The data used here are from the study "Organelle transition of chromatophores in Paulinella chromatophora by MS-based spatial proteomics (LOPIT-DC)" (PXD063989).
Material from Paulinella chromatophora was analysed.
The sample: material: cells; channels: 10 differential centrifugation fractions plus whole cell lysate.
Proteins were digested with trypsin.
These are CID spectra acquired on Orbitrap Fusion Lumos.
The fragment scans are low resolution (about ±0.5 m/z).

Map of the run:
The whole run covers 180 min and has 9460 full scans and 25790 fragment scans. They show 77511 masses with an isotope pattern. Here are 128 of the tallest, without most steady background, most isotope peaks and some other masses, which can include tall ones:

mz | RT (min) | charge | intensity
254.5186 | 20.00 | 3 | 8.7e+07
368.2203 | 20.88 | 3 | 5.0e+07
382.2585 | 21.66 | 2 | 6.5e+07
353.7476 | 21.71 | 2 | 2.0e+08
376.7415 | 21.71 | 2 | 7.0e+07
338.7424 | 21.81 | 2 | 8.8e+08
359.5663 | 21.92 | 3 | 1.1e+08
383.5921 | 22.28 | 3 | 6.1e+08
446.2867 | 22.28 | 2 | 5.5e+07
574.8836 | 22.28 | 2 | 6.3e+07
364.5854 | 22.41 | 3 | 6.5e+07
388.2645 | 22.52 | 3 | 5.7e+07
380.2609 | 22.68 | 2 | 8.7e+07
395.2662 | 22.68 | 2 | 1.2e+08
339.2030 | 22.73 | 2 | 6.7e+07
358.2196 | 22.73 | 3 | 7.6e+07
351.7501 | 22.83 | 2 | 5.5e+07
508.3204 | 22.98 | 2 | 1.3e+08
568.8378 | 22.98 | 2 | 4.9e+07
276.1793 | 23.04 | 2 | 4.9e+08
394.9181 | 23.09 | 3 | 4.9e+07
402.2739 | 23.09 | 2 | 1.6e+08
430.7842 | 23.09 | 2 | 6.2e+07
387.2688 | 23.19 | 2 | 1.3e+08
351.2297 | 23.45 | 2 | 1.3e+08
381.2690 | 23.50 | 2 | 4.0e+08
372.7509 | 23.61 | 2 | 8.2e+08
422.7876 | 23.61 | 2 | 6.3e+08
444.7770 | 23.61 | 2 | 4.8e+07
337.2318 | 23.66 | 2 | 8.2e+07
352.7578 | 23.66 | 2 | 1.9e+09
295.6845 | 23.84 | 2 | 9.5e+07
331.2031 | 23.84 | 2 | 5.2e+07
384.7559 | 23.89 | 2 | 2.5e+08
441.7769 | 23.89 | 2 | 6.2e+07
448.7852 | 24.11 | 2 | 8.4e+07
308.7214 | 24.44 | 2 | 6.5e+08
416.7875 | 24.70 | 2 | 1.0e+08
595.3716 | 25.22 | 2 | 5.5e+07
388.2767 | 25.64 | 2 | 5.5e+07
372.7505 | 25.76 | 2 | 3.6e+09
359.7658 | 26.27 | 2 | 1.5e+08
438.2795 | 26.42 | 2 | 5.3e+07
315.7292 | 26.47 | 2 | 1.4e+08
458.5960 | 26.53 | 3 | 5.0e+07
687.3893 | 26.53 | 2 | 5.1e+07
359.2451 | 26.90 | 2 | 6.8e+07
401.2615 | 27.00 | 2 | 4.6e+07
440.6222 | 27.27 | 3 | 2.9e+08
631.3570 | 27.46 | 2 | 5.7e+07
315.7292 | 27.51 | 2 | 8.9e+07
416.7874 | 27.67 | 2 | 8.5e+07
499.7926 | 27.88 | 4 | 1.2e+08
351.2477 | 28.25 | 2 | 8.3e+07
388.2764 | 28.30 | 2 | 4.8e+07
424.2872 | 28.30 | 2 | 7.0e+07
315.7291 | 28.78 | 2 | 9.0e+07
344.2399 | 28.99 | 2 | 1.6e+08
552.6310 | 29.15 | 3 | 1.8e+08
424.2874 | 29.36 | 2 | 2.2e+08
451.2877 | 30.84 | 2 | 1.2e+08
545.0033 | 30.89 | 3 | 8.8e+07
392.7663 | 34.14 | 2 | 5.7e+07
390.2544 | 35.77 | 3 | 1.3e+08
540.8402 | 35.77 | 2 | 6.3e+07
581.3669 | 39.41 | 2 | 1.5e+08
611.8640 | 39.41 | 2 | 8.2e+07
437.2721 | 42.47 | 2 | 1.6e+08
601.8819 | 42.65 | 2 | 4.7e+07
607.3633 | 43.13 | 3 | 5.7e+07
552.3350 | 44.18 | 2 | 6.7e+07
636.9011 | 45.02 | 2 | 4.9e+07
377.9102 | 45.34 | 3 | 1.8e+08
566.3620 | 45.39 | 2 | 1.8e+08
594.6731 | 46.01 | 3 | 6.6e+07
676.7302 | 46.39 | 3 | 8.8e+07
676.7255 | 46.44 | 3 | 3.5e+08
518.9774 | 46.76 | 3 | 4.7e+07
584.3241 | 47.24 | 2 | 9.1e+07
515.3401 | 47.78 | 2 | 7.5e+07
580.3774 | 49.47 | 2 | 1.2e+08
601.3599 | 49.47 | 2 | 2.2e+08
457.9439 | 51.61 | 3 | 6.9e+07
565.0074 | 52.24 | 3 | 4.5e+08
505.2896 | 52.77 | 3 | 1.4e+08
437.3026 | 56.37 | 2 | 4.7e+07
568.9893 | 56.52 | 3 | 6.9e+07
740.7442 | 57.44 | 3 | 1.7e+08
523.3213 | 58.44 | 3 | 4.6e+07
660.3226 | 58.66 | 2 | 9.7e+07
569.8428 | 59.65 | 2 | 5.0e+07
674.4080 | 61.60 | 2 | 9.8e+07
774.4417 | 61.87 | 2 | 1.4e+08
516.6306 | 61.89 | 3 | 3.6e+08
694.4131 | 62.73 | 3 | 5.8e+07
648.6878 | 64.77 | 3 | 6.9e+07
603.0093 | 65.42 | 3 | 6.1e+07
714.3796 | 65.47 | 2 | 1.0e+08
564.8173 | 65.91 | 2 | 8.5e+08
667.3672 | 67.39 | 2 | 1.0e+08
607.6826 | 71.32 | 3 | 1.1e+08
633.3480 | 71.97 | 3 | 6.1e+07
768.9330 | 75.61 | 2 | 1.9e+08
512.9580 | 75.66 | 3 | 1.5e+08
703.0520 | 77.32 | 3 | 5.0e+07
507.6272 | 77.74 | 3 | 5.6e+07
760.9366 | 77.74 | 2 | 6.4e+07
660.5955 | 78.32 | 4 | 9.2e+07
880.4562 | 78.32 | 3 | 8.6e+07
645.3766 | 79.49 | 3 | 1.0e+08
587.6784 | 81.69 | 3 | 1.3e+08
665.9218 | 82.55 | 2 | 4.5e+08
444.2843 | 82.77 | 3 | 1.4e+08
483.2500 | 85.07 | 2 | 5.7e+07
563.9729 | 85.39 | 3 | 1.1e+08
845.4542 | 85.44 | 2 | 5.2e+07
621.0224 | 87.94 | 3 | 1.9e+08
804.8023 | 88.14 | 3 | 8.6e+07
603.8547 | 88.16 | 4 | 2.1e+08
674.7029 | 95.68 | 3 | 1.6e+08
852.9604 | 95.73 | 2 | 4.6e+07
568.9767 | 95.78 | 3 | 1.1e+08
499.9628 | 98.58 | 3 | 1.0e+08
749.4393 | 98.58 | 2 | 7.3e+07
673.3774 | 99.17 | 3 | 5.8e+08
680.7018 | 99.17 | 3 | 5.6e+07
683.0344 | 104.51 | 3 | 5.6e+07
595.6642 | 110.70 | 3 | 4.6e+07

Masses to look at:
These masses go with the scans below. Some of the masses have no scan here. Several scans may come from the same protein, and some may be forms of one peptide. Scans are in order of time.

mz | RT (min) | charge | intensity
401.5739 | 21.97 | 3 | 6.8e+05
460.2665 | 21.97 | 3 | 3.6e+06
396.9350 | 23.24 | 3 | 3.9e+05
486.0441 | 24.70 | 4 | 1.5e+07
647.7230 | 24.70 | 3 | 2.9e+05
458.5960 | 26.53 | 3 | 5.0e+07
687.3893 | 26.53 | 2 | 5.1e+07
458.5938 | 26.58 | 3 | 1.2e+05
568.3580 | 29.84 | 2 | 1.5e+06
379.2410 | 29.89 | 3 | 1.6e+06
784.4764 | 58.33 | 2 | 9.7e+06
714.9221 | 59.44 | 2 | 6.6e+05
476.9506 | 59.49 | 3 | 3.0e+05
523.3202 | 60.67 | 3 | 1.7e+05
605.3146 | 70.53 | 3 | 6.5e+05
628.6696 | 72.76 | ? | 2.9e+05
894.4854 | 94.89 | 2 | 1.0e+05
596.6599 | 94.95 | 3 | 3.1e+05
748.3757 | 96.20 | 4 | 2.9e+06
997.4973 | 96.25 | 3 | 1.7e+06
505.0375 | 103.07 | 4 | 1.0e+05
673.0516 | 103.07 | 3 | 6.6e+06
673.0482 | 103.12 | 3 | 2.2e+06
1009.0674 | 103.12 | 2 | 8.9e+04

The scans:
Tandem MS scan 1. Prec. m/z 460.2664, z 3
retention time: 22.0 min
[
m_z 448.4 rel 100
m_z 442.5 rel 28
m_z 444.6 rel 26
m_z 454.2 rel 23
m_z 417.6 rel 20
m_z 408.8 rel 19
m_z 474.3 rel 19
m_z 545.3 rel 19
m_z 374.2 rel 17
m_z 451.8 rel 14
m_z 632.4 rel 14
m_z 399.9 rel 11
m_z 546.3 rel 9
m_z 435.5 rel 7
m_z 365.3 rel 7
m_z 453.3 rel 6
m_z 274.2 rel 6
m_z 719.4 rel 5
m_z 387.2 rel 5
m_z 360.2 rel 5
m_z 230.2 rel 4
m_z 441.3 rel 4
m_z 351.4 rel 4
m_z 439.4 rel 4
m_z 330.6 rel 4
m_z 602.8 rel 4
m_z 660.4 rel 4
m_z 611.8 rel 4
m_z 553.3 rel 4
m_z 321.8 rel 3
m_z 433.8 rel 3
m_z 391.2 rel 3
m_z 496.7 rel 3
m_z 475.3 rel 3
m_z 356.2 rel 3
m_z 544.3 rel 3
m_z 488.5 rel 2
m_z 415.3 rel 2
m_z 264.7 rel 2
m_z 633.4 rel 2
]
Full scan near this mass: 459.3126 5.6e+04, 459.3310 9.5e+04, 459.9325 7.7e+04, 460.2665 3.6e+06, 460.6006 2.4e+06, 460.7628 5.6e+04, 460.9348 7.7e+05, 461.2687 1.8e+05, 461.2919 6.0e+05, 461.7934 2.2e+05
Peptide call: K(tmt)TSNSSASLVR (leaning, 70%) or (tmt)-KTSNSSASLVR (doubtful, 25%)
The fragments leave the site open.
Protein: Carboxysome shell protein (PCC_0910, A6YIN1, Paulinella chromatophora)
What each peak is under the best match: 274.2 -> y2 | 360.2 -> y7++ | 374.2 -> b5++ | 387.2 -> y3 | 408.8 -> b6-H2O++ or y8-NH3++ | 417.6 -> y8++ or b6++ | 441.3 -> b2-H2O | 451.8 -> y9-H2O++ | 453.3 -> b7++ | 454.2 -> precursor-H2O+++ | 474.3 -> y4 | 475.3 -> y4 isotope | 496.7 -> b8++ | 545.3 -> y5 | 553.3 -> b9++ | 602.8 -> b10++ | 632.4 -> y6 | 633.4 -> y6 isotope | 660.4 -> b4 | 719.4 -> y7

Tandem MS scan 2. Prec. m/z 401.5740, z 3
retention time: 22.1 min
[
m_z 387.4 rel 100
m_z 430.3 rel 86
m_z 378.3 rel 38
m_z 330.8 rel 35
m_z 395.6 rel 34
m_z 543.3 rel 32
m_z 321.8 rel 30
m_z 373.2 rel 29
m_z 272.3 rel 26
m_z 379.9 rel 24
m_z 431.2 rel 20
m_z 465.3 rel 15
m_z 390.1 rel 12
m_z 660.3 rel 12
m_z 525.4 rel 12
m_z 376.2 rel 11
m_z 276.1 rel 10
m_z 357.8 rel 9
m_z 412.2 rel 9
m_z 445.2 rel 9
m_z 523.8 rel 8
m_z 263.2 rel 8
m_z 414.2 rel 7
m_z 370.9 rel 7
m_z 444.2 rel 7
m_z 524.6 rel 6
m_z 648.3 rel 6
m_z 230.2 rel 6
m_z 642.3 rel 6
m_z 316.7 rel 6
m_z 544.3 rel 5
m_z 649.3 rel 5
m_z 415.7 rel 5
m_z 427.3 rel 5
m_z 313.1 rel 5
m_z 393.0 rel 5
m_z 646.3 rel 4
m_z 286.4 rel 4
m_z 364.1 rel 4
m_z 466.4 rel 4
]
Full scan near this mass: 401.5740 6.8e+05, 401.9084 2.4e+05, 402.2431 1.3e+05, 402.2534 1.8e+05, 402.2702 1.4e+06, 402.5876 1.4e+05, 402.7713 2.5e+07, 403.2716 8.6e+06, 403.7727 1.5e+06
Peptide call: SK(tmt)SGAIGTPR (confident, 98%)
Protein: Carboxysome shell protein (PCC_0910, A6YIN1, Paulinella chromatophora)
What each peak is: 272.3 -> y2 or y5++ | 321.8 -> b5-H2O++ | 330.8 -> b5++ | 373.2 -> y3 | 378.3 -> b6-H2O++ | 379.9 -> y8++ | 387.4 -> b6++ | 395.6 -> precursor-H2O+++ | 412.2 -> y4-H2O | 415.7 -> b7++ | 427.3 -> b2-H2O | 430.3 -> y4 | 431.2 -> y4 isotope | 445.2 -> b2 | 525.4 -> y5-H2O | 543.3 -> y5 | 544.3 -> y5 isotope | 660.3 -> b5

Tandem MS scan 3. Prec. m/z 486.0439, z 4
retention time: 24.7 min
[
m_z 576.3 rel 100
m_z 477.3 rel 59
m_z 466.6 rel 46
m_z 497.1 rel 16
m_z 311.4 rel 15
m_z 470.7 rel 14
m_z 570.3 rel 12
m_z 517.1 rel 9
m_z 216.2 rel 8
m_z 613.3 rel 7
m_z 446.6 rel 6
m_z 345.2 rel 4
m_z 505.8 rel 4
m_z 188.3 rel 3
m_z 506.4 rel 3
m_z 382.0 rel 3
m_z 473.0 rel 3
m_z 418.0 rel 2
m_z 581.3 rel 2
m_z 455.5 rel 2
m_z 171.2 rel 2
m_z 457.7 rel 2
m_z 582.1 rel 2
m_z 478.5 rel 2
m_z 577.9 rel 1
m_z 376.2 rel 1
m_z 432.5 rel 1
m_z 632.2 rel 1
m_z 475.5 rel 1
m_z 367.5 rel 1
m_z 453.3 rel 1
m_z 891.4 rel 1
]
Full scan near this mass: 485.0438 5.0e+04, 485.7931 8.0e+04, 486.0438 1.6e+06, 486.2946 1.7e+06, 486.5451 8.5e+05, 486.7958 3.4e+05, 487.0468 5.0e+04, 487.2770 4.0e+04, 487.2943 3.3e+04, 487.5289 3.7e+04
Peptide call: NTPRPITETPTK(tmt)K(tmt) (confident, 99%)
Protein: Carboxysome shell protein (PCC_0910, A6YIN1, Paulinella chromatophora)
What each peak is: 188.3 -> a2 | 216.2 -> b2 | 418.0 -> y3++ | 466.6 -> y4++ | 497.1 -> b9-H2O++ or b9-NH3++ | 505.8 -> b9++ | 517.1 -> y5++ | 570.3 -> y11-H2O+++ | 576.3 -> y11+++

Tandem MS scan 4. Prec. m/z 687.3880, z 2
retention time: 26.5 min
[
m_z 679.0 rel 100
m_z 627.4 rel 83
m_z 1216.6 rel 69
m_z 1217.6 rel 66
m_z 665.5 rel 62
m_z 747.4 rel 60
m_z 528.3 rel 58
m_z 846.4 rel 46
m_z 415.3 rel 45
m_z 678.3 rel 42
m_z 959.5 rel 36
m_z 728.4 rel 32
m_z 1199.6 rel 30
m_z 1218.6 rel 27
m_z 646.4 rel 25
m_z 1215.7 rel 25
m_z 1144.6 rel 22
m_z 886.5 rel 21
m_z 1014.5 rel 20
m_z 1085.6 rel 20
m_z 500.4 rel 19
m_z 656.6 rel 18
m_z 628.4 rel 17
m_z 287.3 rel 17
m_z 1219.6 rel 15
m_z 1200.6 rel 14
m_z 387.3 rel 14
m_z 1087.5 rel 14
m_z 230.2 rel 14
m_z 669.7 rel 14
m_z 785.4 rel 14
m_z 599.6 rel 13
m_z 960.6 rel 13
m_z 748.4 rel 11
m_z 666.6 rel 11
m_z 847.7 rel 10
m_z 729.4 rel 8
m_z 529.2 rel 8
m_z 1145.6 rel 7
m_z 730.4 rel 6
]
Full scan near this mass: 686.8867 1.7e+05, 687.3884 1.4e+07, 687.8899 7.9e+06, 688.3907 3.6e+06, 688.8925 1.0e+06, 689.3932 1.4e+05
Peptide call: (tmt)-GQLVTGTQANR (confident, 99%)
Protein: Carboxysome shell protein (PCC_0910, A6YIN1, Paulinella chromatophora)
What each peak is: 287.3 -> b1 | 387.3 -> a2 | 415.3 -> b2 | 500.4 -> a3 | 528.3 -> b3 | 529.2 -> b3 isotope | 627.4 -> b4 | 628.4 -> b4 isotope | 646.4 -> y6 | 678.3 -> precursor-H2O++ | 728.4 -> b5 | 729.4 -> b5 isotope | 747.4 -> y7 | 748.4 -> y7 isotope | 785.4 -> b6 | 846.4 -> y8 | 886.5 -> b7 | 959.5 -> y9 | 960.6 -> y9 isotope | 1014.5 -> b8 | 1085.6 -> b9 | 1087.5 -> y10 | 1199.6 -> b10 | 1200.6 -> b10 isotope

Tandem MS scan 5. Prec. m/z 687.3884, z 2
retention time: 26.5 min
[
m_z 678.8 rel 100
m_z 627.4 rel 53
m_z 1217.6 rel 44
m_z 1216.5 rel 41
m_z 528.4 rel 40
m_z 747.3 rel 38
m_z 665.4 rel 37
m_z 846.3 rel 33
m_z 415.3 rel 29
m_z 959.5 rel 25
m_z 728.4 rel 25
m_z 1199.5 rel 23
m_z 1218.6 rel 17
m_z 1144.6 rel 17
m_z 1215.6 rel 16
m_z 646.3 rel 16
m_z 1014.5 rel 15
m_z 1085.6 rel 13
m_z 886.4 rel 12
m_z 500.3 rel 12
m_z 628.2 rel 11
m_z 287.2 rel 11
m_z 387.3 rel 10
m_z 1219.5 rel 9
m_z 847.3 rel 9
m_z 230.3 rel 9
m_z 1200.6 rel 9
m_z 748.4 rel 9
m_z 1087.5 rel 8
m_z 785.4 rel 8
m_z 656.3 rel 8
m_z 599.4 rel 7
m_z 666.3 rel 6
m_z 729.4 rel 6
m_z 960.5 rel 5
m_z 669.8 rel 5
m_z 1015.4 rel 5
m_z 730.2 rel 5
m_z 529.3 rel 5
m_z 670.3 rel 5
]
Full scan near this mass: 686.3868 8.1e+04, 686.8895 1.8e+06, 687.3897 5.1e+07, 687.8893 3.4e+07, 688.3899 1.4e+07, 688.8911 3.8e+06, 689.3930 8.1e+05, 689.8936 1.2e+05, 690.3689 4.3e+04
The same precursor as scan 4 and at about the same time. Shared peaks include that scan's b8, b9, b10, y6, y7, y8, y9 and y10.
Peptide call: (tmt)-GQLVTGTQANR (confident, 99%)
Protein: Carboxysome shell protein (PCC_0910, A6YIN1, Paulinella chromatophora)
What each peak is: 287.2 -> b1 | 387.3 -> a2 | 415.3 -> b2 | 500.3 -> a3 | 528.4 -> b3 | 529.3 -> b3 isotope | 599.4 -> a4 | 627.4 -> b4 | 628.2 -> b4 isotope | 646.3 -> y6 | 678.8 -> precursor-H2O++ | 728.4 -> b5 | 747.3 -> y7 | 748.4 -> y7 isotope | 785.4 -> b6 | 846.3 -> y8 | 847.3 -> y8 isotope | 886.4 -> b7 | 959.5 -> y9 | 960.5 -> y9 isotope | 1014.5 -> b8 | 1015.4 -> b8 isotope | 1085.6 -> b9 | 1087.5 -> y10 | 1199.5 -> b10 | 1200.6 -> b10 isotope

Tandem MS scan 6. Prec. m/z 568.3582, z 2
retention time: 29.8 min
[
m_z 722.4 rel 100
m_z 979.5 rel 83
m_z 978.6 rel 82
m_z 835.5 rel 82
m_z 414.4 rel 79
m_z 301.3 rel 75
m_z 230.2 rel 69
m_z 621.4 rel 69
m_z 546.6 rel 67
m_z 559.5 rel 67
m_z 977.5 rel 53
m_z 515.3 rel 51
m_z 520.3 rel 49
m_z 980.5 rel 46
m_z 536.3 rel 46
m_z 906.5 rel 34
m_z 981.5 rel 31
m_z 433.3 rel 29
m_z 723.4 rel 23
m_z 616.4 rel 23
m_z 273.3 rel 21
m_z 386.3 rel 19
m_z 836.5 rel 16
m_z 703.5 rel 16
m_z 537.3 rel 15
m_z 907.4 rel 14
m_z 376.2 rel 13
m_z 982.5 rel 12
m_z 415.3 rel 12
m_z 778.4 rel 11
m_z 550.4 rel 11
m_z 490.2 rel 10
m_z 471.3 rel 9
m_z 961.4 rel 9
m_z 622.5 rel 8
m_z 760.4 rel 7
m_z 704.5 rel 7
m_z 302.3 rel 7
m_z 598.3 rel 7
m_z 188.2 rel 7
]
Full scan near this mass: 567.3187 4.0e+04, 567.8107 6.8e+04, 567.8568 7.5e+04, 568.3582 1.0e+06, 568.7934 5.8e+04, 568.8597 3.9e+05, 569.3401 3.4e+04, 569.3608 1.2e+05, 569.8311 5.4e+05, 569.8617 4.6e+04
Peptide call: (tmt)-ALTTSGK(tmt) (confident, 99%)
Protein: Carboxysome shell protein (PCC_0910, A6YIN1, Paulinella chromatophora)
What each peak is: 273.3 -> a1 | 301.3 -> b1 | 376.2 -> y1 | 386.3 -> a2 | 414.4 -> b2 | 433.3 -> y2 | 515.3 -> b3 | 520.3 -> y3 | 559.5 -> precursor-H2O++ | 598.3 -> b4-H2O | 616.4 -> b4 | 621.4 -> y4 | 622.5 -> y4 isotope | 703.5 -> b5 | 722.4 -> y5 | 723.4 -> y5 isotope | 760.4 -> b6 | 835.5 -> y6 | 836.5 -> y6 isotope

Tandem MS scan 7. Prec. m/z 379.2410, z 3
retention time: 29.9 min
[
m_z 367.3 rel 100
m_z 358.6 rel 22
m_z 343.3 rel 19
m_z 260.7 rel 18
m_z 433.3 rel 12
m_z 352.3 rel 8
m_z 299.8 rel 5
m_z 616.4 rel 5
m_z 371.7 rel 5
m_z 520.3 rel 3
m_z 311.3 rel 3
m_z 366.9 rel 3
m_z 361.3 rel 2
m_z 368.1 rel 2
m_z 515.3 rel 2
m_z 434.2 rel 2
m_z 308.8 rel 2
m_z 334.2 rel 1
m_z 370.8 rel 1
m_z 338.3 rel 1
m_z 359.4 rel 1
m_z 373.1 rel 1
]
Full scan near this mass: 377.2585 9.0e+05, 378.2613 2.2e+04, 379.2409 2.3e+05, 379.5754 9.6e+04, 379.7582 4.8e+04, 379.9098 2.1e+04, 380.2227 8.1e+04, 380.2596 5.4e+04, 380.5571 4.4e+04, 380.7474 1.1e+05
The same neutral mass as scan 6, in a different charge state and at about the same time. The peaks in common include scan 6's b4, y2 and y3.
Peptide call: (tmt)-ALTTSGK(tmt) (confident, 98%)
Protein: Carboxysome shell protein (PCC_0910, A6YIN1, Paulinella chromatophora)
What each peak is: 260.7 -> y3++ | 299.8 -> b4-H2O++ | 311.3 -> y4++ | 343.3 -> b5-H2O++ | 352.3 -> b5++ | 371.7 -> b6-H2O++ | 433.3 -> y2 | 434.2 -> y2 isotope | 520.3 -> y3 | 616.4 -> b4

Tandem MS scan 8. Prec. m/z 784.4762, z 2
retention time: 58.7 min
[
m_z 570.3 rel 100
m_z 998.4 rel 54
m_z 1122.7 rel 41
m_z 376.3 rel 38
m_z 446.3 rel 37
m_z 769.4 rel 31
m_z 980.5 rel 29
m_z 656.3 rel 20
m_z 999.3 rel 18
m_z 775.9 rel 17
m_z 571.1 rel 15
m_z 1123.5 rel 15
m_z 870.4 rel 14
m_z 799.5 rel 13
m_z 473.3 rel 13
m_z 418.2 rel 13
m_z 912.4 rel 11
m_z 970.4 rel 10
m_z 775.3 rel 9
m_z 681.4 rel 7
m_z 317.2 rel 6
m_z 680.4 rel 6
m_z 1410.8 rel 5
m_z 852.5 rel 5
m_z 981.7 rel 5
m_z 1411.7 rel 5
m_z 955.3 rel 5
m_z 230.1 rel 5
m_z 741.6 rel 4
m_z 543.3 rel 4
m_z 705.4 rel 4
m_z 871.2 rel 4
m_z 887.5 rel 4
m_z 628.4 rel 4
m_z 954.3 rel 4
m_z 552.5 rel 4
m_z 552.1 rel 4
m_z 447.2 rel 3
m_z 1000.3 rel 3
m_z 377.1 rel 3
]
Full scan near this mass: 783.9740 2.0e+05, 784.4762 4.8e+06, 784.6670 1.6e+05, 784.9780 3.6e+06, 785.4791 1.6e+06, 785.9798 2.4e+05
Peptide call: (tmt)-SEPIITQPPK(tmt) (confident, 99%)
Protein: Carboxysome shell protein (PCC_0910, A6YIN1, Paulinella chromatophora)
What each peak is: 317.2 -> b1 | 376.3 -> y1 | 418.2 -> a2 | 446.3 -> b2 | 447.2 -> b2 isotope | 473.3 -> y2 | 543.3 -> b3 | 570.3 -> y3 | 571.1 -> y3 isotope | 628.4 -> a4 | 656.3 -> b4 | 680.4 -> y4-H2O | 681.4 -> y4-NH3 | 769.4 -> b5 | 775.3 -> precursor-H2O++ | 799.5 -> y5 | 852.5 -> b6-H2O | 870.4 -> b6 | 912.4 -> y6 | 980.5 -> b7-H2O | 981.7 -> b7-H2O isotope | 998.4 -> b7 | 999.3 -> b7 isotope | 1122.7 -> y8 | 1123.5 -> y8 isotope

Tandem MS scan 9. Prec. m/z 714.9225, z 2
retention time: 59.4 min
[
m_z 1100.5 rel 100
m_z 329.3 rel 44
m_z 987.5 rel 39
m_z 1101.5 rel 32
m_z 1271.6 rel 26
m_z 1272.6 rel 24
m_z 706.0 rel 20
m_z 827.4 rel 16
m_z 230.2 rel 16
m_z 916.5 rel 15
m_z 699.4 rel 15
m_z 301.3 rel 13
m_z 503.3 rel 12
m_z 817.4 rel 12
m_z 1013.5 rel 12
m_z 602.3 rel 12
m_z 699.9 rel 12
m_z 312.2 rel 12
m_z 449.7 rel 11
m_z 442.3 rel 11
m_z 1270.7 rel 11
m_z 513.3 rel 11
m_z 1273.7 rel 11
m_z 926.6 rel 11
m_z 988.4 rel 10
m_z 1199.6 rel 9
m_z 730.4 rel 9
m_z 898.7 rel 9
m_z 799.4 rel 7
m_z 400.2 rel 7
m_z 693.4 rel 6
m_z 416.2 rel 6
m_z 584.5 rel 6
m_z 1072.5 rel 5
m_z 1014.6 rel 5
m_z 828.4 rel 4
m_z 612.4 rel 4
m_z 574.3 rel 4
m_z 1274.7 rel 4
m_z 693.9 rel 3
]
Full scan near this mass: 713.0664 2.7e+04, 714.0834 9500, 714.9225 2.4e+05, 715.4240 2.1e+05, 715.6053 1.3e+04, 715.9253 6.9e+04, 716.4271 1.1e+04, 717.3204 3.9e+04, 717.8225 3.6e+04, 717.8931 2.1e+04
Peptide call: (tmt)-VSSVQSVAIPGR (confident, 99%)
Protein: Carboxysome shell protein (PCC_0910, A6YIN1, Paulinella chromatophora)
What each peak is: 301.3 -> a1 | 312.2 -> y3-NH3 | 329.3 -> b1 or y3 | 416.2 -> b2 | 442.3 -> y4 | 503.3 -> b3 | 513.3 -> y5 | 574.3 -> a4 | 584.5 -> b4-H2O | 602.3 -> b4 | 612.4 -> y6 | 699.4 -> y7 | 706.0 -> precursor-H2O++ | 730.4 -> b5 | 799.4 -> b6-H2O | 817.4 -> b6 | 827.4 -> y8 | 828.4 -> y8 isotope | 916.5 -> b7 | 926.6 -> y9 | 987.5 -> b8 | 988.4 -> b8 isotope | 1013.5 -> y10 | 1014.6 -> y10 isotope | 1100.5 -> y11 | 1101.5 -> y11 isotope

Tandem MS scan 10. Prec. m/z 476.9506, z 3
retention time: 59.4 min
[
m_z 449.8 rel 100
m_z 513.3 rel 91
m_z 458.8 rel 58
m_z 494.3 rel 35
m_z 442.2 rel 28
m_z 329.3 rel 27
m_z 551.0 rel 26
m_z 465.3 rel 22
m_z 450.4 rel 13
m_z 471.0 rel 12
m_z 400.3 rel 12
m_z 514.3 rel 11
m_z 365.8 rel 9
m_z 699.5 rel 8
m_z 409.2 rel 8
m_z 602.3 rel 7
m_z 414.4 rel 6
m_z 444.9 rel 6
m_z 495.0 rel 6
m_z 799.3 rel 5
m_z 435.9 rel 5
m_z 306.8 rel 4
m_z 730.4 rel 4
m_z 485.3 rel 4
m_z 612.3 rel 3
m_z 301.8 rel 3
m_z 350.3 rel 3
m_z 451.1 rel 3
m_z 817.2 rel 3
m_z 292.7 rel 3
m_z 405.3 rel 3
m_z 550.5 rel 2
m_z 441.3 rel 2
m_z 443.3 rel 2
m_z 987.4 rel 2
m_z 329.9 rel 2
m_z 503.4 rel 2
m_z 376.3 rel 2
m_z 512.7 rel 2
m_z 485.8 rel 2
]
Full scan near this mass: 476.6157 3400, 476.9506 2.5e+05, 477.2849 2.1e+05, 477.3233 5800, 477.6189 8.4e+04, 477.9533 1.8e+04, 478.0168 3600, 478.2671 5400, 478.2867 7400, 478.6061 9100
Same neutral mass as scan 9, at another charge and at about the same time. Shared peaks include scan 9's b4, b5, y4, y5, y6 and y7.
Peptide call: (tmt)-VSSVQSVAIPGR (confident, 99%)
Protein: Carboxysome shell protein (PCC_0910, A6YIN1, Paulinella chromatophora)
What each peak is: 306.8 -> y6++ | 329.3 -> b1 or y3 | 350.3 -> y7++ | 365.8 -> b5++ | 400.3 -> b6-H2O++ | 405.3 -> y8-H2O++ | 409.2 -> b6++ | 414.4 -> y8++ | 442.2 -> y4 | 443.3 -> y4 isotope | 449.8 -> b7-H2O++ | 458.8 -> b7++ | 471.0 -> precursor-H2O+++ | 494.3 -> b8++ | 513.3 -> y5 | 514.3 -> y5 isotope | 551.0 -> b9++ or y11++ | 602.3 -> b4 | 612.3 -> y6 | 699.5 -> y7 | 730.4 -> b5 | 799.3 -> b6-H2O

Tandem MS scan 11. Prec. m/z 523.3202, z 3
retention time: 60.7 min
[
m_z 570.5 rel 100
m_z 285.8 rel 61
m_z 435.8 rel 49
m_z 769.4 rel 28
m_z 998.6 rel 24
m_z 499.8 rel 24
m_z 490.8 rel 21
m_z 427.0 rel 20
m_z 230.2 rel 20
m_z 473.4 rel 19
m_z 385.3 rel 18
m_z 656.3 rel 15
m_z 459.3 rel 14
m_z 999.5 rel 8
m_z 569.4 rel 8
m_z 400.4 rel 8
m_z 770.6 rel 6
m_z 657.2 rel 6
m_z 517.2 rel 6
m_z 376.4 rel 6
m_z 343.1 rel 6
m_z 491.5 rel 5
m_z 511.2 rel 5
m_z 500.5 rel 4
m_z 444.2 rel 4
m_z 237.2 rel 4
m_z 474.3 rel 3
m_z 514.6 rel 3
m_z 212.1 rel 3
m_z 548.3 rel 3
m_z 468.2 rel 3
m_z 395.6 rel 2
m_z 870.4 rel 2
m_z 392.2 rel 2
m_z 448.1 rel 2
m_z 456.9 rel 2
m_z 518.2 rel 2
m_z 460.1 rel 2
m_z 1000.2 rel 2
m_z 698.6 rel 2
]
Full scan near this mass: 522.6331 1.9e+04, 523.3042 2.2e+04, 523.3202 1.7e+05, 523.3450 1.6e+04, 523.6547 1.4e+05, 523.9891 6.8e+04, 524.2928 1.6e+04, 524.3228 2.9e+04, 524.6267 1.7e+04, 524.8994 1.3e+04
The same neutral mass as scan 8, at another charge, but 2 min later. The peaks in common include scan 8's b4, b5, b6, b7, y2 and y3.
Peptide call: (tmt)-SEPIITQPPK(tmt) (confident, 99%)
Protein: Carboxysome shell protein (PCC_0910, A6YIN1, Paulinella chromatophora)
What each peak is: 237.2 -> y2++ | 285.8 -> y3++ | 385.3 -> b5++ | 400.4 -> y5++ | 427.0 -> b6-H2O++ | 435.8 -> b6++ | 456.9 -> y6++ | 473.4 -> y2 | 474.3 -> y2 isotope | 490.8 -> b7-H2O++ | 499.8 -> b7++ | 548.3 -> b8++ | 570.5 -> y3 | 656.3 -> b4 | 657.2 -> b4 isotope | 698.6 -> y4 | 769.4 -> b5 | 770.6 -> b5 isotope | 870.4 -> b6 | 998.6 -> b7 | 999.5 -> b7 isotope

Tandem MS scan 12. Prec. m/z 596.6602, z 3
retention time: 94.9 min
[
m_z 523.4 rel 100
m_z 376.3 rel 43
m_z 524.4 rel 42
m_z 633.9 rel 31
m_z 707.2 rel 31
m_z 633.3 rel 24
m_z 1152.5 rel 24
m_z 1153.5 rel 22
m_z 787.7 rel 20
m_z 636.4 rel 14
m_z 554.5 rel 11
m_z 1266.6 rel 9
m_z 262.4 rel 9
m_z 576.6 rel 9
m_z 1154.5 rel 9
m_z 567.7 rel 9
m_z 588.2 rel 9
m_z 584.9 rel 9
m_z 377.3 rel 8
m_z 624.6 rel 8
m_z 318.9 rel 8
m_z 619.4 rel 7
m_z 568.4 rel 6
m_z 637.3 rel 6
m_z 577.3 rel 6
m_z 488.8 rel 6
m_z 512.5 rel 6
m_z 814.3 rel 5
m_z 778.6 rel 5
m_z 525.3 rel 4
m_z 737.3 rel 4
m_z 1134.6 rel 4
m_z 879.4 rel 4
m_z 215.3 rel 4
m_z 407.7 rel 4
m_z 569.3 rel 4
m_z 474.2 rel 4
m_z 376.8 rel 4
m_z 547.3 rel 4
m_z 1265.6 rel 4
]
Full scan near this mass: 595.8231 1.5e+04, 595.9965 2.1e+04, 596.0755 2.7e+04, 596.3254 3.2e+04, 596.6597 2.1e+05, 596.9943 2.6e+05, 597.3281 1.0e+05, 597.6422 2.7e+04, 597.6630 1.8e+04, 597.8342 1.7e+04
Peptide call: TITGTEYLGSEIFK(tmt) (confident, 99%)
Protein: Carboxysome shell protein (PCC_0910, A6YIN1, Paulinella chromatophora)
What each peak is: 215.3 -> b2 | 262.4 -> y2++ | 318.9 -> y3++ | 376.3 -> y1 | 474.2 -> b5 | 523.4 -> y2 | 524.4 -> y2 isotope | 567.7 -> b11-H2O++ | 576.6 -> b11++ | 619.4 -> y3-NH3 | 624.6 -> b12-H2O++ | 633.3 -> b12++ | 636.4 -> y3 | 637.3 -> y3 isotope | 707.2 -> b13++ | 737.3 -> y11++ | 778.6 -> y12-H2O++ | 787.7 -> y12++ | 879.4 -> b8 | 1134.6 -> b11-H2O | 1152.5 -> b11 | 1153.5 -> b11 isotope | 1265.6 -> b12

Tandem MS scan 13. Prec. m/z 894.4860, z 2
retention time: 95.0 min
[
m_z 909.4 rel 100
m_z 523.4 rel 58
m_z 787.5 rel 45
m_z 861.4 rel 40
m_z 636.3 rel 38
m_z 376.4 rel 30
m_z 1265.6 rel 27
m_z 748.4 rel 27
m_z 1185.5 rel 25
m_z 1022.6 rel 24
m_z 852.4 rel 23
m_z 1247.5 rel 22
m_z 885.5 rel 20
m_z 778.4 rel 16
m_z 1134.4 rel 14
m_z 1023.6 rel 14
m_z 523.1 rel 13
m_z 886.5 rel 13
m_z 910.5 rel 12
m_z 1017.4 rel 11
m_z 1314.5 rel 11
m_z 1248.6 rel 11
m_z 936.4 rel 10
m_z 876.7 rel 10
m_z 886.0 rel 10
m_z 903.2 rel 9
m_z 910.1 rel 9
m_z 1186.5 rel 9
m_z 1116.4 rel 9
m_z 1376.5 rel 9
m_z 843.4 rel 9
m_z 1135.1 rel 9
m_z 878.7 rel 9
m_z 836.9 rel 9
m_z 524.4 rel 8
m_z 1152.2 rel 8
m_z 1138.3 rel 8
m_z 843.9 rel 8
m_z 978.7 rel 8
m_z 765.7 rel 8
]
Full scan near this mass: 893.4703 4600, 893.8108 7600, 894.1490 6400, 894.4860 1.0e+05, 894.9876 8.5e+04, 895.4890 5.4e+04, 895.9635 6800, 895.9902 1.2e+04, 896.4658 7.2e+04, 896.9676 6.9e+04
The same neutral mass as scan 12, at another charge and at about the same time. Recurring here: scan 12's b11, b12, y1, y2, y3 and y12++.
Peptide call: TITGTEYLGSEIFK(tmt) (confident, 99%)
Protein: Carboxysome shell protein (PCC_0910, A6YIN1, Paulinella chromatophora)
What each peak is: 376.4 -> y1 | 523.4 -> y2 | 524.4 -> y2 isotope | 636.3 -> y3 | 748.4 -> b7-H2O or y4-NH3 | 787.5 -> y12++ | 843.9 -> y13++ | 852.4 -> y5 | 861.4 -> b8-H2O | 885.5 -> precursor-H2O++ | 909.4 -> y6 | 936.4 -> b9 | 1022.6 -> y7 | 1134.4 -> b11-H2O | 1152.2 -> b11 | 1185.5 -> y8 | 1186.5 -> y8 isotope | 1247.5 -> b12-H2O | 1248.6 -> b12-H2O isotope | 1265.6 -> b12 | 1314.5 -> y9

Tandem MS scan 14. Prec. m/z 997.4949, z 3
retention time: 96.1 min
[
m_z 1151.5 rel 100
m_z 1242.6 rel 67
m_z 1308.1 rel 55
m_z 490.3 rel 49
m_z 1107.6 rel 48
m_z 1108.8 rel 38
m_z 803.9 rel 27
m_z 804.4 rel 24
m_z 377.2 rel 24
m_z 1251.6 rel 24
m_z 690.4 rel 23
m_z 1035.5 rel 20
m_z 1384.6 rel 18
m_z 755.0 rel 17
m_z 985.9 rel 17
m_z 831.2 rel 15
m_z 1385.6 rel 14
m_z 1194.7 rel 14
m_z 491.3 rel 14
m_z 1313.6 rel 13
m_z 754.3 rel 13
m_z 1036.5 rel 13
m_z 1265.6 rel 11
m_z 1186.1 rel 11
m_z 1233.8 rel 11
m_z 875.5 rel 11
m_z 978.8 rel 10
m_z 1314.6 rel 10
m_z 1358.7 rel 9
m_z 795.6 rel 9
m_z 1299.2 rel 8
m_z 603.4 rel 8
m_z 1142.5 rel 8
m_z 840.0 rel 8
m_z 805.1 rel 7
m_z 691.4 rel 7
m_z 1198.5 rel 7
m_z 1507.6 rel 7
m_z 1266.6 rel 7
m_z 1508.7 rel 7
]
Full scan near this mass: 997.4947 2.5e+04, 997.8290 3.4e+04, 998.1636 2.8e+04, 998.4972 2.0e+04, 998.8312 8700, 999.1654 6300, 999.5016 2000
Peptide call: (tmt)-NVTGTEYISANQVADYC(cam)NASIITTR (confident, 99%)
Protein: Carboxysome shell protein (PCC_0910, A6YIN1, Paulinella chromatophora)
What each peak is: 377.2 -> y3 | 490.3 -> y4 | 491.3 -> y4 isotope | 603.4 -> y5 | 690.4 -> y6 | 691.4 -> y6 isotope | 754.3 -> b12++ | 803.9 -> b13++ | 875.5 -> y8 | 978.8 -> b16++ | 1035.5 -> y9 | 1036.5 -> y9 isotope | 1107.6 -> b8 | 1142.5 -> b19-H2O++ or b19-NH3++ | 1151.5 -> b19++ | 1194.7 -> b9 or b20++ | 1198.5 -> y10 | 1265.6 -> b10 | 1266.6 -> b10 isotope | 1308.1 -> b22++ | 1313.6 -> y11 | 1314.6 -> y11 isotope | 1384.6 -> y12 | 1385.6 -> y12 isotope | 1507.6 -> b12 | 1508.7 -> b12 isotope

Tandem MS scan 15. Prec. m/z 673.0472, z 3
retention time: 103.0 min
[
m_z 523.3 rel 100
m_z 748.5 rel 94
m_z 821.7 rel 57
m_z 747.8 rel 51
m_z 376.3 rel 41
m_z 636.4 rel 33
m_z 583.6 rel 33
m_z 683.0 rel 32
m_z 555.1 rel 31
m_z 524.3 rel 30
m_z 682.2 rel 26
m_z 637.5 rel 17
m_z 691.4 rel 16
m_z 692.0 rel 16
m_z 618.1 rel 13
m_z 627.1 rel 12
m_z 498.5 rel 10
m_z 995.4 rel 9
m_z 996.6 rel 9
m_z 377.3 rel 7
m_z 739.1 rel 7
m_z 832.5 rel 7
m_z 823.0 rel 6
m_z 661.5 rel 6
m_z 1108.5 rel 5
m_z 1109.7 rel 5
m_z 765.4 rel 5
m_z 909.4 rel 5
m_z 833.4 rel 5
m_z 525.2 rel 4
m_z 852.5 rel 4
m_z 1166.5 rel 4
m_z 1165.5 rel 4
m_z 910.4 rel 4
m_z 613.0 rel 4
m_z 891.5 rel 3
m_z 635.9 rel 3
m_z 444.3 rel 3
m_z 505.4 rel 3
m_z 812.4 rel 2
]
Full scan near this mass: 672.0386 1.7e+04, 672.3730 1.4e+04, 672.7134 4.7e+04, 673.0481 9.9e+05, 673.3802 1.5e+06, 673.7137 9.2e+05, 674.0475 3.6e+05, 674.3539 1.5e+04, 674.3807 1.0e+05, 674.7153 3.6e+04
Compared with scan 12, this peptide measures about 229.16 Da heavier. Shared peaks include that scan's y1, y2 and y3. Shifted by that mass, divided by the ion's charge: scan 12's b2 to 444.3, b8 to 1108.5, b11++ to 691.4, b12++ to 747.8, b13++ to 821.7.
Peptide call: (tmt)-TITGTEYLGSEIFK(tmt) (confident, 99%)
Protein: Carboxysome shell protein (PCC_0910, A6YIN1, Paulinella chromatophora)
What each peak is: 376.3 -> y1 | 377.3 -> y1 isotope | 444.3 -> b2 | 498.5 -> b7++ | 505.4 -> y2-H2O | 523.3 -> y2 | 524.3 -> y2 isotope | 555.1 -> b8++ | 583.6 -> b9++ | 618.1 -> b10-H2O++ | 627.1 -> b10++ | 636.4 -> y3 | 637.5 -> y3 isotope | 682.2 -> b11-H2O++ | 691.4 -> b11++ | 747.8 -> b12++ | 765.4 -> y4 | 812.4 -> b13-H2O++ | 821.7 -> b13++ | 832.5 -> b6 | 833.4 -> b6 isotope | 852.5 -> y5 | 891.5 -> y6-H2O | 909.4 -> y6 | 995.4 -> b7 | 1108.5 -> b8 | 1165.5 -> b9

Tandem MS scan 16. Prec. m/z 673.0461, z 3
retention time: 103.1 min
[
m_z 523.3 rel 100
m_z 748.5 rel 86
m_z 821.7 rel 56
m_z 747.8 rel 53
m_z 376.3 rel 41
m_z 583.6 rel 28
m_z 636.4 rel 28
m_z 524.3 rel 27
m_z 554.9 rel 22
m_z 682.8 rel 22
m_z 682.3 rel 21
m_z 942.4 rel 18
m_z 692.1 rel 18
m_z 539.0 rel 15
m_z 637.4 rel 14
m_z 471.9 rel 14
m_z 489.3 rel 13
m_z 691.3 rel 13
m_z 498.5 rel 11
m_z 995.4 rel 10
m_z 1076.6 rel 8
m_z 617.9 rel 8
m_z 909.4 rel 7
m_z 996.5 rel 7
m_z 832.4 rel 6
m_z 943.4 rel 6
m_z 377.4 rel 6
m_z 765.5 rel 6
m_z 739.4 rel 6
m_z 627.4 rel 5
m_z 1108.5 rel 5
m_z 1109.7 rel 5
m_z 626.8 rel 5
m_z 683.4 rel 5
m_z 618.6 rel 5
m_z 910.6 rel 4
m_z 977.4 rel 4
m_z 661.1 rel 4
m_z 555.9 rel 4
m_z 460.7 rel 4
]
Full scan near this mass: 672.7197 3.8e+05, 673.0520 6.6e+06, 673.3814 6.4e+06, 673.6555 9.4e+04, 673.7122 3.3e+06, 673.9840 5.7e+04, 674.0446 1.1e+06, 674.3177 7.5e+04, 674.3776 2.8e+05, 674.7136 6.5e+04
The same precursor as scan 15 and at about the same time. Recurring here: that scan's b11++, b12++, b13++, y1, y2, y3, y4 and y6.
Peptide call: (tmt)-TITGTEYLGSEIFK(tmt) (confident, 99%)
Protein: Carboxysome shell protein (PCC_0910, A6YIN1, Paulinella chromatophora)
What each peak is: 376.3 -> y1 | 377.4 -> y1 isotope | 489.3 -> b7-H2O++ | 498.5 -> b7++ | 523.3 -> y2 | 524.3 -> y2 isotope | 554.9 -> b8++ | 583.6 -> b9++ | 617.9 -> b10-H2O++ | 626.8 -> b10++ | 636.4 -> y3 | 637.4 -> y3 isotope | 682.3 -> b11-H2O++ | 691.3 -> b11++ | 747.8 -> b12++ | 765.5 -> y4 | 821.7 -> b13++ | 832.4 -> b6 | 909.4 -> y6 | 910.6 -> y6 isotope | 977.4 -> b7-H2O | 995.4 -> b7 | 996.5 -> b7 isotope | 1108.5 -> b8

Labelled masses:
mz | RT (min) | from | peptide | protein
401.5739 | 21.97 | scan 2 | SK(tmt)SGAIGTPR | Carboxysome shell protein (A6YIN1)
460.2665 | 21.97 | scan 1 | K(tmt)TSNSSASLVR (site uncertain) | Carboxysome shell protein (A6YIN1)
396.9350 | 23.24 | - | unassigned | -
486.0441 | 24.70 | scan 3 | NTPRPITETPTK(tmt)K(tmt) | Carboxysome shell protein (A6YIN1)
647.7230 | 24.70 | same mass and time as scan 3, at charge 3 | NTPRPITETPTK(tmt)K(tmt) | Carboxysome shell protein (A6YIN1)
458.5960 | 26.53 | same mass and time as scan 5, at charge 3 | (tmt)-GQLVTGTQANR | Carboxysome shell protein (A6YIN1)
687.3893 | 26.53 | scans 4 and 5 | (tmt)-GQLVTGTQANR | Carboxysome shell protein (A6YIN1)
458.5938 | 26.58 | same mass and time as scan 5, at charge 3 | (tmt)-GQLVTGTQANR | Carboxysome shell protein (A6YIN1)
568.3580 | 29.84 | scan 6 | (tmt)-ALTTSGK(tmt) | Carboxysome shell protein (A6YIN1)
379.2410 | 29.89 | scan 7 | (tmt)-ALTTSGK(tmt) | Carboxysome shell protein (A6YIN1)
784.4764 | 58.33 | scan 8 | (tmt)-SEPIITQPPK(tmt) | Carboxysome shell protein (A6YIN1)
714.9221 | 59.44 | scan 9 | (tmt)-VSSVQSVAIPGR | Carboxysome shell protein (A6YIN1)
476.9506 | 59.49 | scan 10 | (tmt)-VSSVQSVAIPGR | Carboxysome shell protein (A6YIN1)
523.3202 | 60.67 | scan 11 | (tmt)-SEPIITQPPK(tmt) | Carboxysome shell protein (A6YIN1)
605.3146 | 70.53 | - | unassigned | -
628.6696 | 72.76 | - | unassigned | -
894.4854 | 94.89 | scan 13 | TITGTEYLGSEIFK(tmt) | Carboxysome shell protein (A6YIN1)
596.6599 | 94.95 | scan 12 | TITGTEYLGSEIFK(tmt) | Carboxysome shell protein (A6YIN1)
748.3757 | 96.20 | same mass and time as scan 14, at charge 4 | (tmt)-NVTGTEYISANQVADYC(cam)NASIITTR | Carboxysome shell protein (A6YIN1)
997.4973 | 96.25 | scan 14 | (tmt)-NVTGTEYISANQVADYC(cam)NASIITTR | Carboxysome shell protein (A6YIN1)
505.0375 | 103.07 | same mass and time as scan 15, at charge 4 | (tmt)-TITGTEYLGSEIFK(tmt) | Carboxysome shell protein (A6YIN1)
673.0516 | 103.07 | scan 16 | (tmt)-TITGTEYLGSEIFK(tmt) | Carboxysome shell protein (A6YIN1)
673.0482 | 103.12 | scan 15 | (tmt)-TITGTEYLGSEIFK(tmt) | Carboxysome shell protein (A6YIN1)
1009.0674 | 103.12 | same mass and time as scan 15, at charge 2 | (tmt)-TITGTEYLGSEIFK(tmt) | Carboxysome shell protein (A6YIN1)

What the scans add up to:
- Scans 1, 2, 3, 4, 5, 6, 7, 8, 9, 10, 11, 12, 13, 14, 15 and 16: 9 peptides of Carboxysome shell protein (PCC_0910, A6YIN1, Paulinella chromatophora). These scans cover residues 16-22, 68-80, 156-167, 204-214, 234-243, 277-287, 301-314, 319-328 and 361-385 of its 792 residues.